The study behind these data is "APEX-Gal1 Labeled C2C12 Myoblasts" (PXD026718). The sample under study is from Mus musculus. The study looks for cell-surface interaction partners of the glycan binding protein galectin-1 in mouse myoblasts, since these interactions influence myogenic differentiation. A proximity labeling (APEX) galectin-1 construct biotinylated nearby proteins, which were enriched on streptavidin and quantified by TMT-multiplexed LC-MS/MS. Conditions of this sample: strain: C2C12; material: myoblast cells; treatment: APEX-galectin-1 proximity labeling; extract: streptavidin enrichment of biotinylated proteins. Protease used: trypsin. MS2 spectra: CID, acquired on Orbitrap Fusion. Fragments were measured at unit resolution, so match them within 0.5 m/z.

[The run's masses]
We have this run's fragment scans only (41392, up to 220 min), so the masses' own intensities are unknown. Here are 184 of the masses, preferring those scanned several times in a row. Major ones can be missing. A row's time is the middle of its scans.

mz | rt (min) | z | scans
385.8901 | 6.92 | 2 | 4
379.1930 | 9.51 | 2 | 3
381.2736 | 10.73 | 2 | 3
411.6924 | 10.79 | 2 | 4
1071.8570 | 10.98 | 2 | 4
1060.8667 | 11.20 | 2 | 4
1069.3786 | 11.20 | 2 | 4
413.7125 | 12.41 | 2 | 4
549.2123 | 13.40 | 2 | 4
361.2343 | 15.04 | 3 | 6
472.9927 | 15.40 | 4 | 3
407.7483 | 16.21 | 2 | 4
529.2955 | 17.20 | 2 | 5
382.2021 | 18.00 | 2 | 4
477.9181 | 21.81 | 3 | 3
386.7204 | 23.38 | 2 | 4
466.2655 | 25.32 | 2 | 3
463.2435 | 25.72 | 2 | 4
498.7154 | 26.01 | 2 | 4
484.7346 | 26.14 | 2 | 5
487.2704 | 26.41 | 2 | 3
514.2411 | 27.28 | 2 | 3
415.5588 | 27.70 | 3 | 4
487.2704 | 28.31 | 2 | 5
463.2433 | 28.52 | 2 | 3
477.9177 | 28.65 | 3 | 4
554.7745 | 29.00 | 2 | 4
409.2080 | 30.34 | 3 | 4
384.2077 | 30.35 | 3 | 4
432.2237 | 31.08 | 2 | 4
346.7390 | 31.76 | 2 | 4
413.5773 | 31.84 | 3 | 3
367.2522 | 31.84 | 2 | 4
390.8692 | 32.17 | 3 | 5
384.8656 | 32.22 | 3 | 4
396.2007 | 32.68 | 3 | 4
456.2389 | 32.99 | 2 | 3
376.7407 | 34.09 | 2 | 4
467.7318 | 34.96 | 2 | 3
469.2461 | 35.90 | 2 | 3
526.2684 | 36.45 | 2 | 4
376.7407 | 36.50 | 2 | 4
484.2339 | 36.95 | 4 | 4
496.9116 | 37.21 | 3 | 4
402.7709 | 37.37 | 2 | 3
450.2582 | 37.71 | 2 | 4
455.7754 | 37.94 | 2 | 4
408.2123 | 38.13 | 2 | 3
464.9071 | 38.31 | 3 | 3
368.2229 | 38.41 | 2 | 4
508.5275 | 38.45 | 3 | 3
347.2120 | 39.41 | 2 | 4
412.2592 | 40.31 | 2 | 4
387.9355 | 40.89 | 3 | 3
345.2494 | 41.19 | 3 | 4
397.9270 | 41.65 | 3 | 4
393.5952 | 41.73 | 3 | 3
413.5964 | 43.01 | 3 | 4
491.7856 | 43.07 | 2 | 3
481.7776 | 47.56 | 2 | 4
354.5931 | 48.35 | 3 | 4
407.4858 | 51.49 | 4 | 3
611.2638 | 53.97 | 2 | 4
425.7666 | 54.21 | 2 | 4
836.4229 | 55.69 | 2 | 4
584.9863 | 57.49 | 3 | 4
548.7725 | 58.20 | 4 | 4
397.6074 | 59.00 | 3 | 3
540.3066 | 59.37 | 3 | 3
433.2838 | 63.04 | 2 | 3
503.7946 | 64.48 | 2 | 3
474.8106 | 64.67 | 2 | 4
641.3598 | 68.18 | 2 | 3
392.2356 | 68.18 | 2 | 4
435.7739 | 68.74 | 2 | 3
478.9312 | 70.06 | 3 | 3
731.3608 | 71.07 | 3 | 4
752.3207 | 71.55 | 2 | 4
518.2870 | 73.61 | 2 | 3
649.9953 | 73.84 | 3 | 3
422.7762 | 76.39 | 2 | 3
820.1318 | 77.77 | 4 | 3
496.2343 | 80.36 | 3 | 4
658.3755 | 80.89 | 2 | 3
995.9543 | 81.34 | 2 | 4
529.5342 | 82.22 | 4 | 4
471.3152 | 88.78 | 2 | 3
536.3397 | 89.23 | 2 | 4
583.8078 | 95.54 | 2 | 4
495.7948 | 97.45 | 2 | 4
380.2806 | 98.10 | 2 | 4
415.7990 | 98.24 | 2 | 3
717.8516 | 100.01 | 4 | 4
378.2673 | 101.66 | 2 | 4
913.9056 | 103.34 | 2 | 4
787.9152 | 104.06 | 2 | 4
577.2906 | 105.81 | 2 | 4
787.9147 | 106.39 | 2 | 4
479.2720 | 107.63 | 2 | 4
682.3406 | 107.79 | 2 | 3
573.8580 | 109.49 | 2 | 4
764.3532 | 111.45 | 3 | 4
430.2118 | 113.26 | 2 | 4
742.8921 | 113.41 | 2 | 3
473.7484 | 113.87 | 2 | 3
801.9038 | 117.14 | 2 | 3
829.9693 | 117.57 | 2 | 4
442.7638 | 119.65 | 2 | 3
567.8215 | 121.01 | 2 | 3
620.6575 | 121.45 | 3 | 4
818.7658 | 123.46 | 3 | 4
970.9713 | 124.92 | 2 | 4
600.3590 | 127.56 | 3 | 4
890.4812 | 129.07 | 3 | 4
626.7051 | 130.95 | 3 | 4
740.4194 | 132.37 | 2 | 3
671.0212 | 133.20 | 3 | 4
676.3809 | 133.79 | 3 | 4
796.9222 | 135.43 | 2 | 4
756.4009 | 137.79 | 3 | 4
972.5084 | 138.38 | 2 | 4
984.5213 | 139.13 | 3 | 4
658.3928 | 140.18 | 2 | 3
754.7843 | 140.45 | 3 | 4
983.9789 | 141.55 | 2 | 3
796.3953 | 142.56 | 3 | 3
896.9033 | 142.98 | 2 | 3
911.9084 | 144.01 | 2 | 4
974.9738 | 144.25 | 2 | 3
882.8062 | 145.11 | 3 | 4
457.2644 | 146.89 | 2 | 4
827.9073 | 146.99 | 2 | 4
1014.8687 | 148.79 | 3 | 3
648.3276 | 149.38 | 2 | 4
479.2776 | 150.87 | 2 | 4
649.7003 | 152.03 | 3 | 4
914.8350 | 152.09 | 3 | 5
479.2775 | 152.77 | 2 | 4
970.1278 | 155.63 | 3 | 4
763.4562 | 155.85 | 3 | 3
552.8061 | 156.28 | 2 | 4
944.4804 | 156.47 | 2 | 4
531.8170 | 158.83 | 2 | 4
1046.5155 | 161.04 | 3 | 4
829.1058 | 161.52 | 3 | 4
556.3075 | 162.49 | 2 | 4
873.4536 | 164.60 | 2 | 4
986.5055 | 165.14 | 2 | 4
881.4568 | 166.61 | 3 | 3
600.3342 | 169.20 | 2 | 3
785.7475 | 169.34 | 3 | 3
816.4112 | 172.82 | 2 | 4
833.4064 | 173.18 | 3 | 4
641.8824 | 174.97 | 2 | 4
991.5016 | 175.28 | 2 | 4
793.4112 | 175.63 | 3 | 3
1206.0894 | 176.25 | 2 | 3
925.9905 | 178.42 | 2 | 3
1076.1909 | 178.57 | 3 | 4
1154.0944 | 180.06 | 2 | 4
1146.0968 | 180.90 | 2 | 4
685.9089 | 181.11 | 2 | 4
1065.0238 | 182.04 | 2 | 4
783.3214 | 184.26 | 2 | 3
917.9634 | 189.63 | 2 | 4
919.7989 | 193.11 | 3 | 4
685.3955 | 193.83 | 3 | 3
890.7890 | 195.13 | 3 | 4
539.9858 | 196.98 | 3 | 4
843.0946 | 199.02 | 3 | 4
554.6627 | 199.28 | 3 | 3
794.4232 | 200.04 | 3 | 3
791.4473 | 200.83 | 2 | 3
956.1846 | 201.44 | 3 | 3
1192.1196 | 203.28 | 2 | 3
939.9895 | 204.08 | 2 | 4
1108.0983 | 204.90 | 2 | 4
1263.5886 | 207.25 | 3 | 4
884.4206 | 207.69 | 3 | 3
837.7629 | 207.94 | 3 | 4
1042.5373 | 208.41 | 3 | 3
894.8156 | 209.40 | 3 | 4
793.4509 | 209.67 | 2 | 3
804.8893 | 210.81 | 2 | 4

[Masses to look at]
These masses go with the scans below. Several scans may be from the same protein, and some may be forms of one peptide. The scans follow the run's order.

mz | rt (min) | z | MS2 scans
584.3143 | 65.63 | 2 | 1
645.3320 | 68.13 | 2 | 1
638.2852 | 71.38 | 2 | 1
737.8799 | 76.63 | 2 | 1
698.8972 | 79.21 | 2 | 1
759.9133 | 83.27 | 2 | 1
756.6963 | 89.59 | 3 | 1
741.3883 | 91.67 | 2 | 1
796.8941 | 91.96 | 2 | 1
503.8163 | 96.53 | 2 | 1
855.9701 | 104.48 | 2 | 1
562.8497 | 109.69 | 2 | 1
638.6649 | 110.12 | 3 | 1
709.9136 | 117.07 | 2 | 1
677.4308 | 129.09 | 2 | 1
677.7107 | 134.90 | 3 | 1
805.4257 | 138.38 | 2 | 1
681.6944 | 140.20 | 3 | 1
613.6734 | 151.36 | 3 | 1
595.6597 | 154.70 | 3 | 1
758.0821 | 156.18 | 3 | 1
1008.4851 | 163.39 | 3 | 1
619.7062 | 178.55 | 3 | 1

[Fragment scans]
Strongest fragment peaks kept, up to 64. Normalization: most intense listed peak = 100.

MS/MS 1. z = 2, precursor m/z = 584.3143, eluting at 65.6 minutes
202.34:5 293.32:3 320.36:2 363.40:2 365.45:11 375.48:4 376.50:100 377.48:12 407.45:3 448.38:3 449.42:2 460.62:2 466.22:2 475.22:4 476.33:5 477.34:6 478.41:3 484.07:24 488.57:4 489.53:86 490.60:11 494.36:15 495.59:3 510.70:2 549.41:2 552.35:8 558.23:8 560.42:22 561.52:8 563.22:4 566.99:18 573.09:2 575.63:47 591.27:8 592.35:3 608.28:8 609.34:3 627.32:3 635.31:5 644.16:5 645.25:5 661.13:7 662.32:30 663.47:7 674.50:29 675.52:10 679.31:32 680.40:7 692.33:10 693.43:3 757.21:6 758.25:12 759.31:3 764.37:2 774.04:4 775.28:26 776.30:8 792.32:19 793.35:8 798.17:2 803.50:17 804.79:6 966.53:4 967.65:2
Fragment matches: 376.50 = y1, 489.53 = y2, 575.63 = precursor-18(2+), 679.31 = b6, 662.32 = b6-17, 674.50 = y4, 775.28 = b7-17, 484.07 = y6(2+), 560.42 = y3, 792.32 = b7, 803.50 = y5, 494.36 = b4, 377.48 = y1+i, 490.60 = y2+i, 365.45 = b3, 675.52 = y4+i, 776.30 = b7-17+i, 793.35 = b7+i, 561.52 = y3+i, 608.28 = b5, 591.27 = b5-17, 680.40 = b6+i, 663.47 = b6-17+i, 477.34 = b4-17, 476.33 = b4-18, 966.53 = y6, 592.35 = b5-17+i, 609.34 = b5+i, 466.22 = a4, 967.65 = y6+i
Plausible peptides:
* SNYENALK[TMT6plex] (near certain, 99%)

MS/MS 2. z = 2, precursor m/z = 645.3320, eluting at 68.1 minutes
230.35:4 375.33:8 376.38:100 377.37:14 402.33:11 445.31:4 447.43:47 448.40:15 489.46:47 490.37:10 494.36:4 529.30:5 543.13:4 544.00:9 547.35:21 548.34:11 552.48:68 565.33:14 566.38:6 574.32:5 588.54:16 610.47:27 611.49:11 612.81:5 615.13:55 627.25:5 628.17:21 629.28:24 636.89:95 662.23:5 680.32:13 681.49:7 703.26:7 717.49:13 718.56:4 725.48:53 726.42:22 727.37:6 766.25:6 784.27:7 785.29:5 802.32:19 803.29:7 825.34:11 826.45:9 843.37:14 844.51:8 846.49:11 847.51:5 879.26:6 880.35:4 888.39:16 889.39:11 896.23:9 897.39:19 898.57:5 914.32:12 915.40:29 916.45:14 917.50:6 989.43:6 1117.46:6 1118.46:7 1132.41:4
Fragment matches: 376.38 = y1, 552.48 = y7(2+), 725.48 = y4, 447.43 = y2, 610.47 = y3, 726.42 = y4+i, 547.35 = b5-18, 897.39 = b8-17, 888.39 = y5, 448.40 = y2+i, 565.33 = b5, 377.37 = y1+i, 843.37 = b7, 680.32 = b6, 914.32 = b8, 402.33 = b4, 889.39 = y5+i, 611.49 = y3+i, 825.34 = b7-18, 844.51 = b7+i, 681.49 = b6+i, 566.38 = b5+i, 989.43 = y6, 898.57 = b8-17+i
Plausible peptides:
* SVNTYDYAK[TMT6plex] (near certain, 99%)

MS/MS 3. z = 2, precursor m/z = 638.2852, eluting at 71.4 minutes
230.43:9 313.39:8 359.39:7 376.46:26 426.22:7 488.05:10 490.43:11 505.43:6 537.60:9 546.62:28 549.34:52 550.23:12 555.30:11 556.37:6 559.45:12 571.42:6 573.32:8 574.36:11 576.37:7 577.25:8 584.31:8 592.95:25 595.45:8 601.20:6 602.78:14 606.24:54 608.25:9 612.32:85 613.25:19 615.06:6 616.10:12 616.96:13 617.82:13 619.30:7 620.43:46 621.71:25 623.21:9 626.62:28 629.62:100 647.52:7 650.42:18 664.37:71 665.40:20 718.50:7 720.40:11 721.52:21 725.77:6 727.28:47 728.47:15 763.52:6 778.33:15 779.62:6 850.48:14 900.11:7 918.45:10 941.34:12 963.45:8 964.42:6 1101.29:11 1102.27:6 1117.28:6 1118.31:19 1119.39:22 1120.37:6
Fragment matches: 629.62 = precursor-18(2+), 612.32 = y4, 664.37 = b4, 549.34 = b3, 727.28 = y5, 665.40 = b4+i, 613.25 = y4+i, 778.33 = b5, 728.47 = y5+i, 941.34 = b6, 550.23 = b3+i
Plausible peptides:
* [TMT6plex]-GFDDNYC[Carbamidomethyl]R (near certain, 98%)

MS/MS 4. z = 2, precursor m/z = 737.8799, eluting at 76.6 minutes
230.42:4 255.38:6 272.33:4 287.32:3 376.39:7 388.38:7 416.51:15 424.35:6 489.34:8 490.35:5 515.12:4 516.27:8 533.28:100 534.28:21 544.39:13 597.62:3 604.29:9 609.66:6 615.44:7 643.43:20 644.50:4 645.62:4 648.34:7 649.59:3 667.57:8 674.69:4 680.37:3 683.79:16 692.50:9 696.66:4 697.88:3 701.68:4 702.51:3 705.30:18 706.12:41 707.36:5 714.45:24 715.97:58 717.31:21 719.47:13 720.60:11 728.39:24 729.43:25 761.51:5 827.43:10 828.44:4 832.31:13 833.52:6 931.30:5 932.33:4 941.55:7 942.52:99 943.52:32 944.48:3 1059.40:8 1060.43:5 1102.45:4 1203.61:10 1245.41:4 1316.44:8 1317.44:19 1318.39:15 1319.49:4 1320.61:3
Fragment matches: 533.28 = y4, 942.52 = b7, 943.52 = b7+i, 714.45 = b5, 534.28 = y4+i, 643.43 = b4, 832.31 = y7, 544.39 = b3, 827.43 = b6, 1203.61 = b9, 615.44 = a4, 648.34 = y5, 388.38 = a2, 761.51 = y6, 1102.45 = b8, 644.50 = b4+i, 272.33 = y2, 828.44 = b6+i, 287.32 = b1
Plausible peptides:
* [TMT6plex]-GEQVALDC[Carbamidomethyl]TPR (near certain, 99%)

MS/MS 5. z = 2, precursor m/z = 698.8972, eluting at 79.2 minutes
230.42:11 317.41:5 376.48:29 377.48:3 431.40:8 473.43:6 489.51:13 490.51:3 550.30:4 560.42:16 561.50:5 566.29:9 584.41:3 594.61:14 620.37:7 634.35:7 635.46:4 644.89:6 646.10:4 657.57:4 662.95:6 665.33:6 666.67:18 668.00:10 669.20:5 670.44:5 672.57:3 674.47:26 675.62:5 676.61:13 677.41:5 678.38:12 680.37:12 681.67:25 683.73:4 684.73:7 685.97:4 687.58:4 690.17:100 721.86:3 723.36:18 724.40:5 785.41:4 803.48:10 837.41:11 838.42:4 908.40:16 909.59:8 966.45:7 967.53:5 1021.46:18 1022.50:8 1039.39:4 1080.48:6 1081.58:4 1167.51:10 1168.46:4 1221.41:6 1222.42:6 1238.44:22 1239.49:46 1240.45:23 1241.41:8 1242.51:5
Compared with scan 1, this peptide measures about 229.17 Da heavier. The peaks in common include scan 1's y1, y2, y3, y4 and y5. Shifted by that mass: scan 1's b4 to 723.36, b5 to 837.41, b6 to 908.40, b7 to 1021.46.
Fragment matches: 690.17 = precursor-18(2+), 376.48 = y1, 674.47 = y4, 1021.46 = b7, 723.36 = b4, 908.40 = b6, 560.42 = y3, 489.51 = y2, 837.41 = b5, 803.48 = y5, 566.29 = a3, 1022.50 = b7+i, 909.59 = b6+i, 431.40 = b2, 675.62 = y4+i, 724.40 = b4+i, 561.50 = y3+i, 838.42 = b5+i, 785.41 = y5-18, 490.51 = y2+i, 377.48 = y1+i
Plausible peptides:
* [TMT6plex]-SNYENALK[TMT6plex] (near certain, 99%)

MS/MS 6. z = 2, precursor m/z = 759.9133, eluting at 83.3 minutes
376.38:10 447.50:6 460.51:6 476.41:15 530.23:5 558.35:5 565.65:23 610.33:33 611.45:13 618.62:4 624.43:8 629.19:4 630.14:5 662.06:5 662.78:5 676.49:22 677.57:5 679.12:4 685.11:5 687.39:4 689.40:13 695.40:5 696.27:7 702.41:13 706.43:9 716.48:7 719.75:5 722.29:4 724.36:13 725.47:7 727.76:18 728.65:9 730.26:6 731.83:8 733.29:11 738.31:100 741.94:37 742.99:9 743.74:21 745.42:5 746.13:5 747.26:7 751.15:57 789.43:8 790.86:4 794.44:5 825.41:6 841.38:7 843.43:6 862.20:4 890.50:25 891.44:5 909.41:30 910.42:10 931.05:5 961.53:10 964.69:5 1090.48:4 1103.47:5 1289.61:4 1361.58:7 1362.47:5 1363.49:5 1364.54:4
Relative to scan 2, this peptide measures about 229.16 Da heavier. Shared peaks include scan 2's y1 and y3. Moved by the same mass: that scan's b5 to 794.44, b6 to 909.41.
Fragment matches: 751.15 = precursor-18(2+), 610.33 = y3, 909.41 = b6, 611.45 = y3+i, 376.38 = y1, 910.42 = b6+i, 530.23 = b3, 1103.47 = y7, 794.44 = b5
Plausible peptides:
* [TMT6plex]-SVNTYDYAK[TMT6plex] (near certain, 98%)

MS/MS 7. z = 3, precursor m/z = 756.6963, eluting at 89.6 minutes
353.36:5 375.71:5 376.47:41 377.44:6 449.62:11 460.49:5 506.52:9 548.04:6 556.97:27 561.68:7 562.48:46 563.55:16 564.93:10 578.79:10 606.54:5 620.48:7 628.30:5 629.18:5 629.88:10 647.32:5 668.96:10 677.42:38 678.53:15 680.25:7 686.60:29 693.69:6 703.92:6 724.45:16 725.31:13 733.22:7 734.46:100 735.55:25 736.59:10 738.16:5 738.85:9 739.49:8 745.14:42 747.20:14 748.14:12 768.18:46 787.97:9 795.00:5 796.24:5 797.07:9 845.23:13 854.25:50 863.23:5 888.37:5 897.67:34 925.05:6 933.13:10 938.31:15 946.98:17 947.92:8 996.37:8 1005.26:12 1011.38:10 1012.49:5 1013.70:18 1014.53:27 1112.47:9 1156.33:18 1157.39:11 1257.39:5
Fragment matches: 734.46 = y4, 854.25 = b15(2+), 562.48 = y2, 768.18 = b13(2+), 376.47 = y1, 677.42 = y3, 897.67 = y5, 686.60 = b12(2+), 556.97 = y7(2+), 735.55 = y4+i, 946.98 = b16(2+), 563.55 = y2+i, 678.53 = y3+i, 845.23 = b15-18(2+), 1005.26 = y15-18(2+), 449.62 = y5(2+), 578.79 = b10(2+), 1011.38 = y6, 506.52 = y6(2+), 1112.47 = y7, 680.25 = b6, 620.48 = b11-18(2+), 377.44 = y1+i, 795.00 = y11(2+), 1012.49 = y6+i, 606.54 = y8(2+)
Plausible peptides:
* IQSTLHC[Carbamidomethyl]C[Carbamidomethyl]GVTNYGDWK[TMT6plex] (near certain, 99%)

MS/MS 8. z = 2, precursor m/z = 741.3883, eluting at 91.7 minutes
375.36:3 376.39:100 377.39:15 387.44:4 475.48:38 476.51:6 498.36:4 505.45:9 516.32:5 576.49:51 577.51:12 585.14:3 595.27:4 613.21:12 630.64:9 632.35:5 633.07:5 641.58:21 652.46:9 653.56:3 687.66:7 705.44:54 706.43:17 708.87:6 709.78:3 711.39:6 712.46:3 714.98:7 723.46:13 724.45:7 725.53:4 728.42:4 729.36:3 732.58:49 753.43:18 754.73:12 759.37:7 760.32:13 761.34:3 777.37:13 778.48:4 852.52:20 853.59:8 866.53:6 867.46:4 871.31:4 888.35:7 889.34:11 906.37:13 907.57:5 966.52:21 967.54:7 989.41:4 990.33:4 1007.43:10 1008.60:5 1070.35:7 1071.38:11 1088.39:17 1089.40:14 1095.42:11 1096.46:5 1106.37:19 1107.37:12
Fragment matches: 376.39 = y1, 705.44 = y4, 576.49 = y3, 732.58 = precursor-18(2+), 475.48 = y2, 966.52 = y6, 641.58 = y9(2+), 852.52 = y5, 1106.37 = b10, 1088.39 = b10-18, 706.43 = y4+i, 377.39 = y1+i, 1089.40 = b10-18+i, 906.37 = b8, 760.32 = b7-17, 777.37 = b7, 613.21 = b6-17 or y8(2+), 577.51 = y3+i, 1107.37 = b10+i, 1095.42 = y7, 889.34 = b8-17, 1007.43 = b9, 853.59 = y5+i, 888.35 = b8-18, 759.37 = b7-18, 967.54 = y6+i, 476.51 = y2+i, 1008.60 = b9+i, 1096.46 = y7+i, 516.32 = b5, 990.33 = b9-17, 498.36 = b5-18, 778.48 = b7+i, 989.41 = b9-18, 761.34 = b7-17+i
Plausible peptides:
* SLGEENFETVK[TMT6plex] (near certain, 99%)

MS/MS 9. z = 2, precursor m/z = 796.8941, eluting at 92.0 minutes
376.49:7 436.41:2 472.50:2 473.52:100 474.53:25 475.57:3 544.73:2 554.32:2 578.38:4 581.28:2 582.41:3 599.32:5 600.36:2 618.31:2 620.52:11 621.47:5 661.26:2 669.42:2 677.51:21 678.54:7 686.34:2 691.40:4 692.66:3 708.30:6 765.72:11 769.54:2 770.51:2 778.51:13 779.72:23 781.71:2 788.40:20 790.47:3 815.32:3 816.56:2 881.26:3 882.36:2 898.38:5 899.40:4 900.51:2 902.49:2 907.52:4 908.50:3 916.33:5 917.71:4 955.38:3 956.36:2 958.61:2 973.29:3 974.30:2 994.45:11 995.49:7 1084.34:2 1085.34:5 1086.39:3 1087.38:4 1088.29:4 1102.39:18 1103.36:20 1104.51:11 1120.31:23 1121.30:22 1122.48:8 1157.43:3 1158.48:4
Fragment matches: 473.52 = y2, 474.53 = y2+i, 1120.31 = b10, 677.51 = y4, 1103.36 = b10-17, 1102.39 = b10-18, 778.51 = y5, 994.45 = y7, 620.52 = y3, 1104.51 = b10-17+i, 678.54 = y4+i, 995.49 = y7+i, 376.49 = y1, 898.38 = b8-18, 599.32 = b5, 916.33 = b8, 621.47 = y3+i, 907.52 = y6, 973.29 = b9, 955.38 = b9-18, 908.50 = y6+i, 582.41 = b5-17, 815.32 = b7, 600.36 = b5+i, 974.30 = b9+i, 686.34 = b6
Plausible peptides:
* GTNYYSETGFPK[TMT6plex] (near certain, 99%)

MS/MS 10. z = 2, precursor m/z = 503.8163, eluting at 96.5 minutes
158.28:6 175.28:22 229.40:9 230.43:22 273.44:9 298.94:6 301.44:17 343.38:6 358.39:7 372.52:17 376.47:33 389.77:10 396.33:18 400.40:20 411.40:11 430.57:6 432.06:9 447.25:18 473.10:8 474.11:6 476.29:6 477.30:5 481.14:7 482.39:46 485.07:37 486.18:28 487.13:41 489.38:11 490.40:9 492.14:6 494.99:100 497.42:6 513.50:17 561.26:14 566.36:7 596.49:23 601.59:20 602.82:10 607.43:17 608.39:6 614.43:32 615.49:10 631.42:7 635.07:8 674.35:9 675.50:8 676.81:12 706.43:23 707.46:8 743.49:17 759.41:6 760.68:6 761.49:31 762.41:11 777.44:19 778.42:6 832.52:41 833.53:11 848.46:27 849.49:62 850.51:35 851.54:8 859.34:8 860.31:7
Fragment matches: 494.99 = precursor-18(2+), 832.52 = b6, 614.43 = b4, 761.49 = b5, 706.43 = y6, 596.49 = b4-18, 175.28 = y1, 400.40 = b2, 607.43 = y5, 301.44 = b1, 372.52 = a2, 513.50 = b3, 743.49 = b5-18, 833.53 = b6+i, 762.41 = b5+i, 615.49 = b4+i, 273.44 = a1, 707.46 = y6+i, 158.28 = y1-17, 608.39 = y5+i, 476.29 = y4-18
Plausible peptides:
* [TMT6plex]-AVLTFAR (near certain, 98%)

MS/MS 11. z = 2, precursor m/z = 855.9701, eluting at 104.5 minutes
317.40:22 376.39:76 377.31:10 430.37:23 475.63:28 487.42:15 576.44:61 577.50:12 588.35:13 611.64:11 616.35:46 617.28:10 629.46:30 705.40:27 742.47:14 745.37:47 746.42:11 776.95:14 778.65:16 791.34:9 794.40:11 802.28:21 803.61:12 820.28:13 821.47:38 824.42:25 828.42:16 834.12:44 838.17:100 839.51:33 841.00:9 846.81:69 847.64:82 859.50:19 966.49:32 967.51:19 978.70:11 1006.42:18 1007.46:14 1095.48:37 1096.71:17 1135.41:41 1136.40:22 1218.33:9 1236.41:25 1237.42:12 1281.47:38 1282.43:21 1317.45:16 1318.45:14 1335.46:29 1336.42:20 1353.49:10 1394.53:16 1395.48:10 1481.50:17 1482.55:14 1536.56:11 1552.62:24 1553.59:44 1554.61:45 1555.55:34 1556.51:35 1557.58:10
Compared with scan 8, this peptide measures about 229.16 Da heavier. Shared peaks include scan 8's y1, y3, y4, y6 and y7. Shifted by that mass: scan 8's b5 to 745.37, b7 to 1006.42, b8 to 1135.41, b9 to 1236.41, b10 to 1335.46.
Fragment matches: 376.39 = y1, 846.81 = precursor-18(2+), 576.44 = y3, 745.37 = b5, 616.35 = b4, 1135.41 = b8, 1281.47 = y9, 1095.48 = y7, 966.49 = y6, 1335.46 = b10, 705.40 = y4, 1236.41 = b9, 430.37 = b2, 1136.40 = b8+i, 317.40 = b1, 1282.43 = y9+i, 1336.42 = b10+i, 859.50 = b6, 967.51 = y6+i, 1006.42 = b7, 1394.53 = y10, 487.42 = b3, 1007.46 = b7+i, 588.35 = a4, 1237.42 = b9+i, 577.50 = y3+i, 746.42 = b5+i, 1395.48 = y10+i, 377.31 = y1+i, 617.28 = b4+i
Plausible peptides:
* [TMT6plex]-SLGEENFETVK[TMT6plex] (near certain, 99%)

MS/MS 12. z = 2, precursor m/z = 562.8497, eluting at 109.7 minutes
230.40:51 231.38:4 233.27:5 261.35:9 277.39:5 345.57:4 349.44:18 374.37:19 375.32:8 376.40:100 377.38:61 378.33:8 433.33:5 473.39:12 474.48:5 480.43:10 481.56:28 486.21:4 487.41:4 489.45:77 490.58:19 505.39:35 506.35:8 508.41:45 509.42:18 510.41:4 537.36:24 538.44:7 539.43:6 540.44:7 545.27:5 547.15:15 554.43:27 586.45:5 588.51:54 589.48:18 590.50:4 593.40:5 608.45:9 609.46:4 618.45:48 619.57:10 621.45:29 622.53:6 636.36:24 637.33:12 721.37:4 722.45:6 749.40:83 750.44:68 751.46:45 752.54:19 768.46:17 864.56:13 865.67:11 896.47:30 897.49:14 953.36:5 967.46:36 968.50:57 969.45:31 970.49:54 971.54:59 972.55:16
Fragment matches: 376.40 = y1, 749.40 = b6, 489.45 = y2, 588.51 = y3, 618.45 = b5-18, 481.56 = y6(2+), 636.36 = b5, 537.36 = b4, 374.37 = b3, 490.58 = y2+i, 589.48 = y3+i, 864.56 = y5, 637.33 = b5+i, 619.57 = b5-18+i, 608.45 = a5, 261.35 = b2, 538.44 = b4+i, 233.27 = a2
Plausible peptides:
* YPLYVLK[TMT6plex] (near certain, 99%)

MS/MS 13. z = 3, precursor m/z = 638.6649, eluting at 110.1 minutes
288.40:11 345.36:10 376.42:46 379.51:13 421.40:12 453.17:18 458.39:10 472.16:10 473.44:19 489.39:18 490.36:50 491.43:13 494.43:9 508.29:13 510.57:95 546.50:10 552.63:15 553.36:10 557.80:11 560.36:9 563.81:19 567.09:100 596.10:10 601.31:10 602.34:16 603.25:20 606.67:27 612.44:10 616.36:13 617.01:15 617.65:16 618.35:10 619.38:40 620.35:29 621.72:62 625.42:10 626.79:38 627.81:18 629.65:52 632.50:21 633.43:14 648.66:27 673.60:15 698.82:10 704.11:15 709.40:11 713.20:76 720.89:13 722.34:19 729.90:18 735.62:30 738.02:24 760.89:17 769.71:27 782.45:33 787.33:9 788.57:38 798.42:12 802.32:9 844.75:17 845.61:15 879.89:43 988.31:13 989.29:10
Fragment matches: 567.09 = b8(2+), 510.57 = b7(2+), 713.20 = b10(2+), 490.36 = y2, 376.42 = y1, 619.38 = y3, 782.45 = y4, 648.66 = b9(2+), 602.34 = y3-17, 379.51 = b5(2+)
Plausible peptides:
* [TMT6plex]-GFGHEFDLYENK[TMT6plex] (near certain, 99%)

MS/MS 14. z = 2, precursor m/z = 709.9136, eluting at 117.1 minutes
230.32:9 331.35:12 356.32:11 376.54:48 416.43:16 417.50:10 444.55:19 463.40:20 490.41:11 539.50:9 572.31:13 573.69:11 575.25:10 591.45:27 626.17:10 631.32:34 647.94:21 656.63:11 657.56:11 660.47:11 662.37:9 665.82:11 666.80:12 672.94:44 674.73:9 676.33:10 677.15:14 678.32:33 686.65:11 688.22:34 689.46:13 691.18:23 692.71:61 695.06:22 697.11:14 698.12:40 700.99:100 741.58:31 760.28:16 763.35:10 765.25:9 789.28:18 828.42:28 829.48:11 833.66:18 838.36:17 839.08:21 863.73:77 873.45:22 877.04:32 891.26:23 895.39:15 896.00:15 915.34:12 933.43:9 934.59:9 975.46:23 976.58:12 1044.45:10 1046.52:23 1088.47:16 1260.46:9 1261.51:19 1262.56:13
Fragment matches: 700.99 = precursor-18(2+), 678.32 = b4, 741.58 = y7, 828.42 = y8, 591.45 = b3, 975.46 = y9, 1046.52 = b8, 1088.47 = y10, 416.43 = a2, 976.58 = y9+i, 331.35 = b1, 915.34 = b7-18, 660.47 = b4-18, 829.48 = y8+i, 933.43 = b7
Plausible peptides:
* [TMT6plex]-TLFSPSALPTR (near certain, 99%)

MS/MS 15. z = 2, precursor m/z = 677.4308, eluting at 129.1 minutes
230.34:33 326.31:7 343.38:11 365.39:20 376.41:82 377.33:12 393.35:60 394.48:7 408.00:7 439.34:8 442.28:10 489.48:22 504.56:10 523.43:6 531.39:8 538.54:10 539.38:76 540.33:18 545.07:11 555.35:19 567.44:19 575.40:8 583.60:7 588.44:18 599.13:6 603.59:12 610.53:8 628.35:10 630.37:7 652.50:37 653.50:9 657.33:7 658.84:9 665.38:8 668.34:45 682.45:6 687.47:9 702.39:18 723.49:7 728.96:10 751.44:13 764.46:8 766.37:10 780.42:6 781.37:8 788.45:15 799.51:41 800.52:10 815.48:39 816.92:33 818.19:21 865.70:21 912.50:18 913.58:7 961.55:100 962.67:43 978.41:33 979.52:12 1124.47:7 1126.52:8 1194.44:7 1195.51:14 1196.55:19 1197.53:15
Compared with scan 12, this peptide measures about 229.16 Da heavier. Recurring here: that scan's y1, y2 and y3. Moved by the same mass: scan 12's b3 to 603.59, b4 to 766.37, b5 to 865.70.
Fragment matches: 961.55 = y6, 376.41 = y1, 393.35 = b1, 668.34 = precursor-18(2+), 962.67 = y6+i, 489.48 = y2, 865.70 = b5, 365.39 = a1, 588.44 = y3, 751.44 = y4, 603.59 = b3, 377.33 = y1+i, 766.37 = b4, 575.40 = a3, 394.48 = b1+i
Plausible peptides:
* [TMT6plex]-YPLYVLK[TMT6plex] (toss-up, 55%)

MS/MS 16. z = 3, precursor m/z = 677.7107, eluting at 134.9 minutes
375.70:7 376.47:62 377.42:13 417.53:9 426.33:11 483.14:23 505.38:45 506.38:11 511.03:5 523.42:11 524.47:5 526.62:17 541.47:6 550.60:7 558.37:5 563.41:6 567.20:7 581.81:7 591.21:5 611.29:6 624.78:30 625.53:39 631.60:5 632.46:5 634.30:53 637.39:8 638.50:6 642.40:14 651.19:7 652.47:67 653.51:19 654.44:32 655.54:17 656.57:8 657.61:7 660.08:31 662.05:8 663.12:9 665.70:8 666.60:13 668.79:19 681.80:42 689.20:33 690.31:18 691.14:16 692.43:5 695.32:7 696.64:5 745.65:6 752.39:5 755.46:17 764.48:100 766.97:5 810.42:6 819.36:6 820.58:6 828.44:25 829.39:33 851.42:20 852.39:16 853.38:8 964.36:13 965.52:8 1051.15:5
Fragment matches: 652.47 = y3, 376.47 = y1, 634.30 = b10(2+) or b4-17, 505.38 = y2, 829.39 = y12(2+), 828.44 = b13(2+), 483.14 = b7(2+), 851.42 = b6, 653.51 = y3+i, 526.62 = b8(2+), 964.36 = b7, 377.42 = y1+i, 506.38 = y2+i, 965.52 = b7+i, 752.39 = b5
Plausible peptides:
* [TMT6plex]-GSYNTVLSQSLFEK[TMT6plex] (near certain, 99%)

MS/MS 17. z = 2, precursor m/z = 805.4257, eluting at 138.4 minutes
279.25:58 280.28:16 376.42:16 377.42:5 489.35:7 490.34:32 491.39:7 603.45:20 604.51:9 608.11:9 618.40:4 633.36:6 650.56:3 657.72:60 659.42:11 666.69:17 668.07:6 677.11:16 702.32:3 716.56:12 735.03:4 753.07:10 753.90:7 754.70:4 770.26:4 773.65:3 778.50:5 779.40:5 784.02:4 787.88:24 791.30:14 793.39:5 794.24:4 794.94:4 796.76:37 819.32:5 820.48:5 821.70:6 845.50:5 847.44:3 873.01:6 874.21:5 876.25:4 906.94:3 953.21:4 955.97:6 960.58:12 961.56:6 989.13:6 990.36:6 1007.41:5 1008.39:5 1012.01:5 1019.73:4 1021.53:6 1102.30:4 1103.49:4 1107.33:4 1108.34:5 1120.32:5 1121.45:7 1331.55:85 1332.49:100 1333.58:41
Fragment matches: 796.76 = precursor-18(2+), 490.34 = y2, 603.45 = y3, 376.42 = y1, 677.11 = y10(2+), 960.58 = y6, 716.56 = y4, 604.51 = y3+i, 491.39 = y2+i, 961.56 = y6+i, 845.50 = y5, 1007.41 = b9, 377.42 = y1+i
Plausible peptides:
* AWSGTFDELLNK[TMT6plex] (near certain, 99%)

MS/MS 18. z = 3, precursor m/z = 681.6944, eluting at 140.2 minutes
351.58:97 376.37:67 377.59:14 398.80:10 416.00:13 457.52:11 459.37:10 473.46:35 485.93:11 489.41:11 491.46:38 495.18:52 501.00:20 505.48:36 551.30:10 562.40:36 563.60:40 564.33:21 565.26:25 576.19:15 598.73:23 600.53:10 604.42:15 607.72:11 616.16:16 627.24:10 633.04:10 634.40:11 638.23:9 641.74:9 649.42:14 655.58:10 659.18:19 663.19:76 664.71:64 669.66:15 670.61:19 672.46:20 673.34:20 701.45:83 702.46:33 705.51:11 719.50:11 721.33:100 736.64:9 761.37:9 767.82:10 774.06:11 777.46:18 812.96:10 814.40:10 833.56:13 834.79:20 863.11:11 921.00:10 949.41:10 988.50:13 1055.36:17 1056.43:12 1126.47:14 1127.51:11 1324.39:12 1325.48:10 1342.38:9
Fragment matches: 351.58 = y4(2+), 701.45 = y4, 663.19 = b12-18(2+), 376.37 = y1, 495.18 = y7(2+), 563.60 = b10(2+), 491.46 = y2, 702.46 = y4+i, 834.79 = b15(2+), 616.16 = y9(2+), 604.42 = y3, 1126.47 = b10, 416.00 = y5(2+), 988.50 = y7, 1127.51 = b10+i, 607.72 = b11(2+) or y9-17(2+), 551.30 = y8(2+), 459.37 = y6(2+), 736.64 = y11(2+)
Plausible peptides:
* AIEEELQEIASEPIDK[TMT6plex] (near certain, 99%)

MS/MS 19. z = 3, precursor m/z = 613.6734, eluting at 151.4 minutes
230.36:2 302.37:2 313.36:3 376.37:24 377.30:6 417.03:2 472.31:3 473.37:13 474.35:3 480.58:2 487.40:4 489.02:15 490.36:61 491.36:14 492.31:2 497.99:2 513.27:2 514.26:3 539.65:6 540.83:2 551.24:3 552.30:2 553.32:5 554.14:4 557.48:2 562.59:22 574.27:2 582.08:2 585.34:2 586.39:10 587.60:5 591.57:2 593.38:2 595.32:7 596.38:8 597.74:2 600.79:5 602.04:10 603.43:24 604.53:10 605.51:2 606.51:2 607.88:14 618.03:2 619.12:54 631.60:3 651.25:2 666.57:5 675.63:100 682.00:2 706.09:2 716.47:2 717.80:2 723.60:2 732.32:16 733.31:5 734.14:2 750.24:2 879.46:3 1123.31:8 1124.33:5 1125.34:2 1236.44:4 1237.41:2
Compared with scan 17, the neutral mass is about 229.16 Da heavier. The peaks in common include scan 17's y1, y2 and y3. Shifted by that mass: that scan's b9 to 1236.44.
Fragment matches: 675.63 = b10(2+), 490.36 = y2, 619.12 = b9(2+), 603.43 = y3, 376.37 = y1, 562.59 = b8(2+), 732.32 = b5 or b11(2+), 489.02 = b7-18(2+), 607.88 = precursor-18(3+), 491.36 = y2+i, 473.37 = y2-17, 604.53 = y3+i, 586.39 = y3-17, 1123.31 = b8, 377.30 = y1+i, 1124.33 = b8+i, 553.32 = b8-18(2+), 666.57 = b10-18(2+), 1236.44 = b9, 487.40 = b2, 879.46 = b6, 474.35 = y2-17+i, 497.99 = b7(2+), 1237.41 = b9+i, 302.37 = y3(2+)
Plausible peptides:
* [TMT6plex]-AWSGTFDELLNK[TMT6plex] (near certain, 99%)

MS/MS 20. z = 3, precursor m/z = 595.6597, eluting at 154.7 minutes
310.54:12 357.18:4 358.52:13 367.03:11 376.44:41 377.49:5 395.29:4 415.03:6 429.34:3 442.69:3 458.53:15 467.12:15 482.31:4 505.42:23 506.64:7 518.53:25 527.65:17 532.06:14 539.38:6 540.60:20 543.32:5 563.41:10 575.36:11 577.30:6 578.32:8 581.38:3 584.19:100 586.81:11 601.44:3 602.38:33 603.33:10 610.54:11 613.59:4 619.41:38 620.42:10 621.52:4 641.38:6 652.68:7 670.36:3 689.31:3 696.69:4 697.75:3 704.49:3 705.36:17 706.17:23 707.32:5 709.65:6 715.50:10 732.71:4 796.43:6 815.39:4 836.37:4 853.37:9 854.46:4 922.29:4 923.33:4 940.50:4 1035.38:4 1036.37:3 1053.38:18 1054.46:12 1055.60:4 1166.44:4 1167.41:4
Fragment matches: 584.19 = b10(2+), 376.44 = y1, 619.41 = y3, 602.38 = y3-17, 518.53 = b9-18(2+), 505.42 = y2, 540.60 = y7(2+), 1053.38 = b9, 705.36 = b12(2+), 527.65 = b9(2+), 467.12 = y6(2+), 310.54 = y3(2+), 1054.46 = b9+i, 367.03 = y4(2+), 620.42 = y3+i, 715.50 = y4-17, 603.33 = y3-17+i, 853.37 = b7, 543.32 = b5, 377.49 = y1+i, 940.50 = b8, 854.46 = b7+i, 601.44 = y3-18, 429.34 = b4
Plausible peptides:
* VSLENYFSLLNEK[TMT6plex] (near certain, 99%)

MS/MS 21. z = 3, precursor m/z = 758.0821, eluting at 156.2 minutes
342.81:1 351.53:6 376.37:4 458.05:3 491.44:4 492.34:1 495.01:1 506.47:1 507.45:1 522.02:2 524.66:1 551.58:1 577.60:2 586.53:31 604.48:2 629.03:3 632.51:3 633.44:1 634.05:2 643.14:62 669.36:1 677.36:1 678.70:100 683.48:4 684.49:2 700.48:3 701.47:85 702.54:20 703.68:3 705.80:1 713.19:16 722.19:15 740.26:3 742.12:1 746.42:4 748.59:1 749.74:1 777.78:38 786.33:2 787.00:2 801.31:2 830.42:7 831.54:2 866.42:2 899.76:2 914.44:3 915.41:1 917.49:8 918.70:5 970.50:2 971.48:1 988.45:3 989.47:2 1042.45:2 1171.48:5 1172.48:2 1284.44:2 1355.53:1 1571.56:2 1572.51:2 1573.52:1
Relative to scan 18, the neutral mass is about 229.16 Da heavier. Shared peaks include scan 18's y1, y2, y4, y4(2+) and y7.
Fragment matches: 678.70 = b10(2+), 701.47 = y4, 643.14 = b9(2+), 777.78 = b12-18(2+), 586.53 = b8(2+), 702.54 = y4+i, 713.19 = b11-18(2+), 722.19 = b11(2+), 917.49 = y6, 830.42 = y5, 351.53 = y4(2+), 1171.48 = b8, 491.44 = y2, 683.48 = y4-18, 376.37 = y1, 988.45 = y7, 914.44 = b6, 1172.48 = b8+i, 786.33 = b12(2+), 831.54 = y5+i, 684.49 = y4-18+i, 989.47 = y7+i, 492.34 = y2+i, 915.41 = b6+i
Plausible peptides:
* [TMT6plex]-AIEEELQEIASEPIDK[TMT6plex] (near certain, 99%)

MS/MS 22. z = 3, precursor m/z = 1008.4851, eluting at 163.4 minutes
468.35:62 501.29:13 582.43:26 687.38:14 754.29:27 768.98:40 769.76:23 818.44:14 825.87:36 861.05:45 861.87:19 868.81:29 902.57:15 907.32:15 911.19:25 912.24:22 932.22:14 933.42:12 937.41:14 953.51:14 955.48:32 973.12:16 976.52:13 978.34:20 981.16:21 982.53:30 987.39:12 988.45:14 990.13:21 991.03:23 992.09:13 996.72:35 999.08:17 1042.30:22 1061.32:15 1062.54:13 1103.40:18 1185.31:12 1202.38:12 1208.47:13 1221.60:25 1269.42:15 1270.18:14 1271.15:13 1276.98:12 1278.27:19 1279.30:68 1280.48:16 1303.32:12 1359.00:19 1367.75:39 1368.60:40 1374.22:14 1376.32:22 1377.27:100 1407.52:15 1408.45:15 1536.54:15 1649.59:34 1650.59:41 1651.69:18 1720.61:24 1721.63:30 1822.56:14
Fragment matches: 1279.30 = b10, 468.35 = y4, 861.05 = b14(2+), 1650.59 = b13+i, 768.98 = b12(2+), 1367.75 = b24-18(2+), 825.87 = b13(2+), 1649.59 = b13, 955.48 = y9, 1721.63 = b14+i, 754.29 = y7, 582.43 = y5, 1221.60 = b21(2+), 1720.61 = b14, 1042.30 = y10, 1103.40 = y20(2+), 1280.48 = b10+i, 902.57 = b15-18(2+), 1536.54 = b12, 1408.45 = b11+i, 1061.32 = b8, 1407.52 = b11, 937.41 = y9-18, 687.38 = b5, 818.44 = b6, 1208.47 = b9, 501.29 = b3, 1303.32 = y12, 1202.38 = y11
Plausible peptides:
* [TMT6plex]-GTLSVMDQFAQEIATC[Carbamidomethyl]SSNN[Deamidated]GNPVPR (very likely, 85%)

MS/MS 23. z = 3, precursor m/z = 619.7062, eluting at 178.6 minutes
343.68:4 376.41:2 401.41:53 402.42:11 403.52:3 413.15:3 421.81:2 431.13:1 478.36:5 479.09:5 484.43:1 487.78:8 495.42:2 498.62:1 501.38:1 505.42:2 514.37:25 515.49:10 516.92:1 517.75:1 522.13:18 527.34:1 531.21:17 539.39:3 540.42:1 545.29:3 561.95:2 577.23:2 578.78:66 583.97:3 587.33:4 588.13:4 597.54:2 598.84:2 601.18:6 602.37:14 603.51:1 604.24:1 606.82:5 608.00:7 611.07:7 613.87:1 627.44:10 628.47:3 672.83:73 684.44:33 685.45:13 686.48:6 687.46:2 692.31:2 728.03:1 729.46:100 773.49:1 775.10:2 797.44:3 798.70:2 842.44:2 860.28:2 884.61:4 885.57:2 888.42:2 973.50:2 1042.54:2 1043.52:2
Fragment matches: 672.83 = b11(2+), 401.41 = y3, 684.44 = y6, 514.37 = y4, 522.13 = b8-18(2+), 531.21 = b8(2+), 685.45 = y6+i, 402.42 = y3+i, 515.49 = y4+i, 627.44 = y5, 478.36 = b7-18(2+), 587.33 = b9(2+), 884.61 = y8, 539.39 = b3, 628.47 = y5+i, 797.44 = y7, 885.57 = y8+i, 540.42 = b3+i
Plausible peptides:
* [TMT6plex]-LPVFSSLSLGLLPER (near certain, 99%)

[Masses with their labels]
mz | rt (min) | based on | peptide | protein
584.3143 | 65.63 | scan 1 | SNYENALK[TMT6plex] | Tspan6
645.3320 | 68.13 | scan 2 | SVNTYDYAK[TMT6plex] | Matn2
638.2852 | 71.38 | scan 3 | [TMT6plex]-GFDDNYC[Carbamidomethyl]R | Hgf
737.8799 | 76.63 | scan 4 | [TMT6plex]-GEQVALDC[Carbamidomethyl]TPR | Bcam
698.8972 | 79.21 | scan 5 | [TMT6plex]-SNYENALK[TMT6plex] | Tspan6
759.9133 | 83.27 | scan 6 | [TMT6plex]-SVNTYDYAK[TMT6plex] | Matn2
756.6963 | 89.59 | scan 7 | IQSTLHC[Carbamidomethyl]C[Carbamidomethyl]GVTNYGDWK[TMT6plex] | Tspan6
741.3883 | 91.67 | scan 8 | SLGEENFETVK[TMT6plex] | Matn2
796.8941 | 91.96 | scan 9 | GTNYYSETGFPK[TMT6plex] | Tspan6
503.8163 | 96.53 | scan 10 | [TMT6plex]-AVLTFAR | Slc7a2
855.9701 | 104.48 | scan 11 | [TMT6plex]-SLGEENFETVK[TMT6plex] | Matn2
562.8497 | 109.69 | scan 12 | YPLYVLK[TMT6plex] | Cpb2
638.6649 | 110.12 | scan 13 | [TMT6plex]-GFGHEFDLYENK[TMT6plex] | Hgf
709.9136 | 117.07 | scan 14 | [TMT6plex]-TLFSPSALPTR | Slc7a2
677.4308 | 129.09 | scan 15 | [TMT6plex]-YPLYVLK[TMT6plex] (uncertain) | Cpb2, if the peptide is right
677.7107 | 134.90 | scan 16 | [TMT6plex]-GSYNTVLSQSLFEK[TMT6plex] | Fam171a1
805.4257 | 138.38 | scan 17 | AWSGTFDELLNK[TMT6plex] | Slc7a2
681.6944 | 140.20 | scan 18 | AIEEELQEIASEPIDK[TMT6plex] | Matn2
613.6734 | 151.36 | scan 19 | [TMT6plex]-AWSGTFDELLNK[TMT6plex] | Slc7a2
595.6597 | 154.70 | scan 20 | VSLENYFSLLNEK[TMT6plex] | Tspan6
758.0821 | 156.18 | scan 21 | [TMT6plex]-AIEEELQEIASEPIDK[TMT6plex] | Matn2
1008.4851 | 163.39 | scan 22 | [TMT6plex]-GTLSVMDQFAQEIATC[Carbamidomethyl]SSNN[Deamidated]GNPVPR | Bcam
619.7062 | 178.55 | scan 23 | [TMT6plex]-LPVFSSLSLGLLPER | Fam171a1

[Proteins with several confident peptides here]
- Scans 1, 5, 7, 9 and 20: 4 peptides of Tetraspanin-6 (Tspan6, O70401). These scans cover residues 44-56, 124-131 and 147-175 of its 245 residues.
- Scans 2, 6, 8, 11, 18 and 21: 3 peptides of Matrilin-2 (Matn2, O08746). These scans cover residues 67-75, 665-675 and 797-812 of its 956 residues.
- Scans 3 and 13: 2 peptides of Hepatocyte growth factor (Hgf, Q08048). These scans cover residues 112-123 and 255-262 of its 728 residues.
- Scans 4 and 22: 2 peptides of Basal cell adhesion molecule (Bcam, Q9R069). These scans cover residues 40-50 and 150-175 of its 622 residues.
- Scans 10, 14, 17 and 19: 3 peptides of Cationic amino acid transporter 2 (Slc7a2, P18581). These scans cover residues 6-12, 133-144 and 477-487 of its 657 residues.
- Scans 16 and 23: 2 peptides of Family with sequence similarity 171, member A1 (Fam171a1, A2ATK9). These scans cover residues 107-121 and 487-500 of its 892 residues.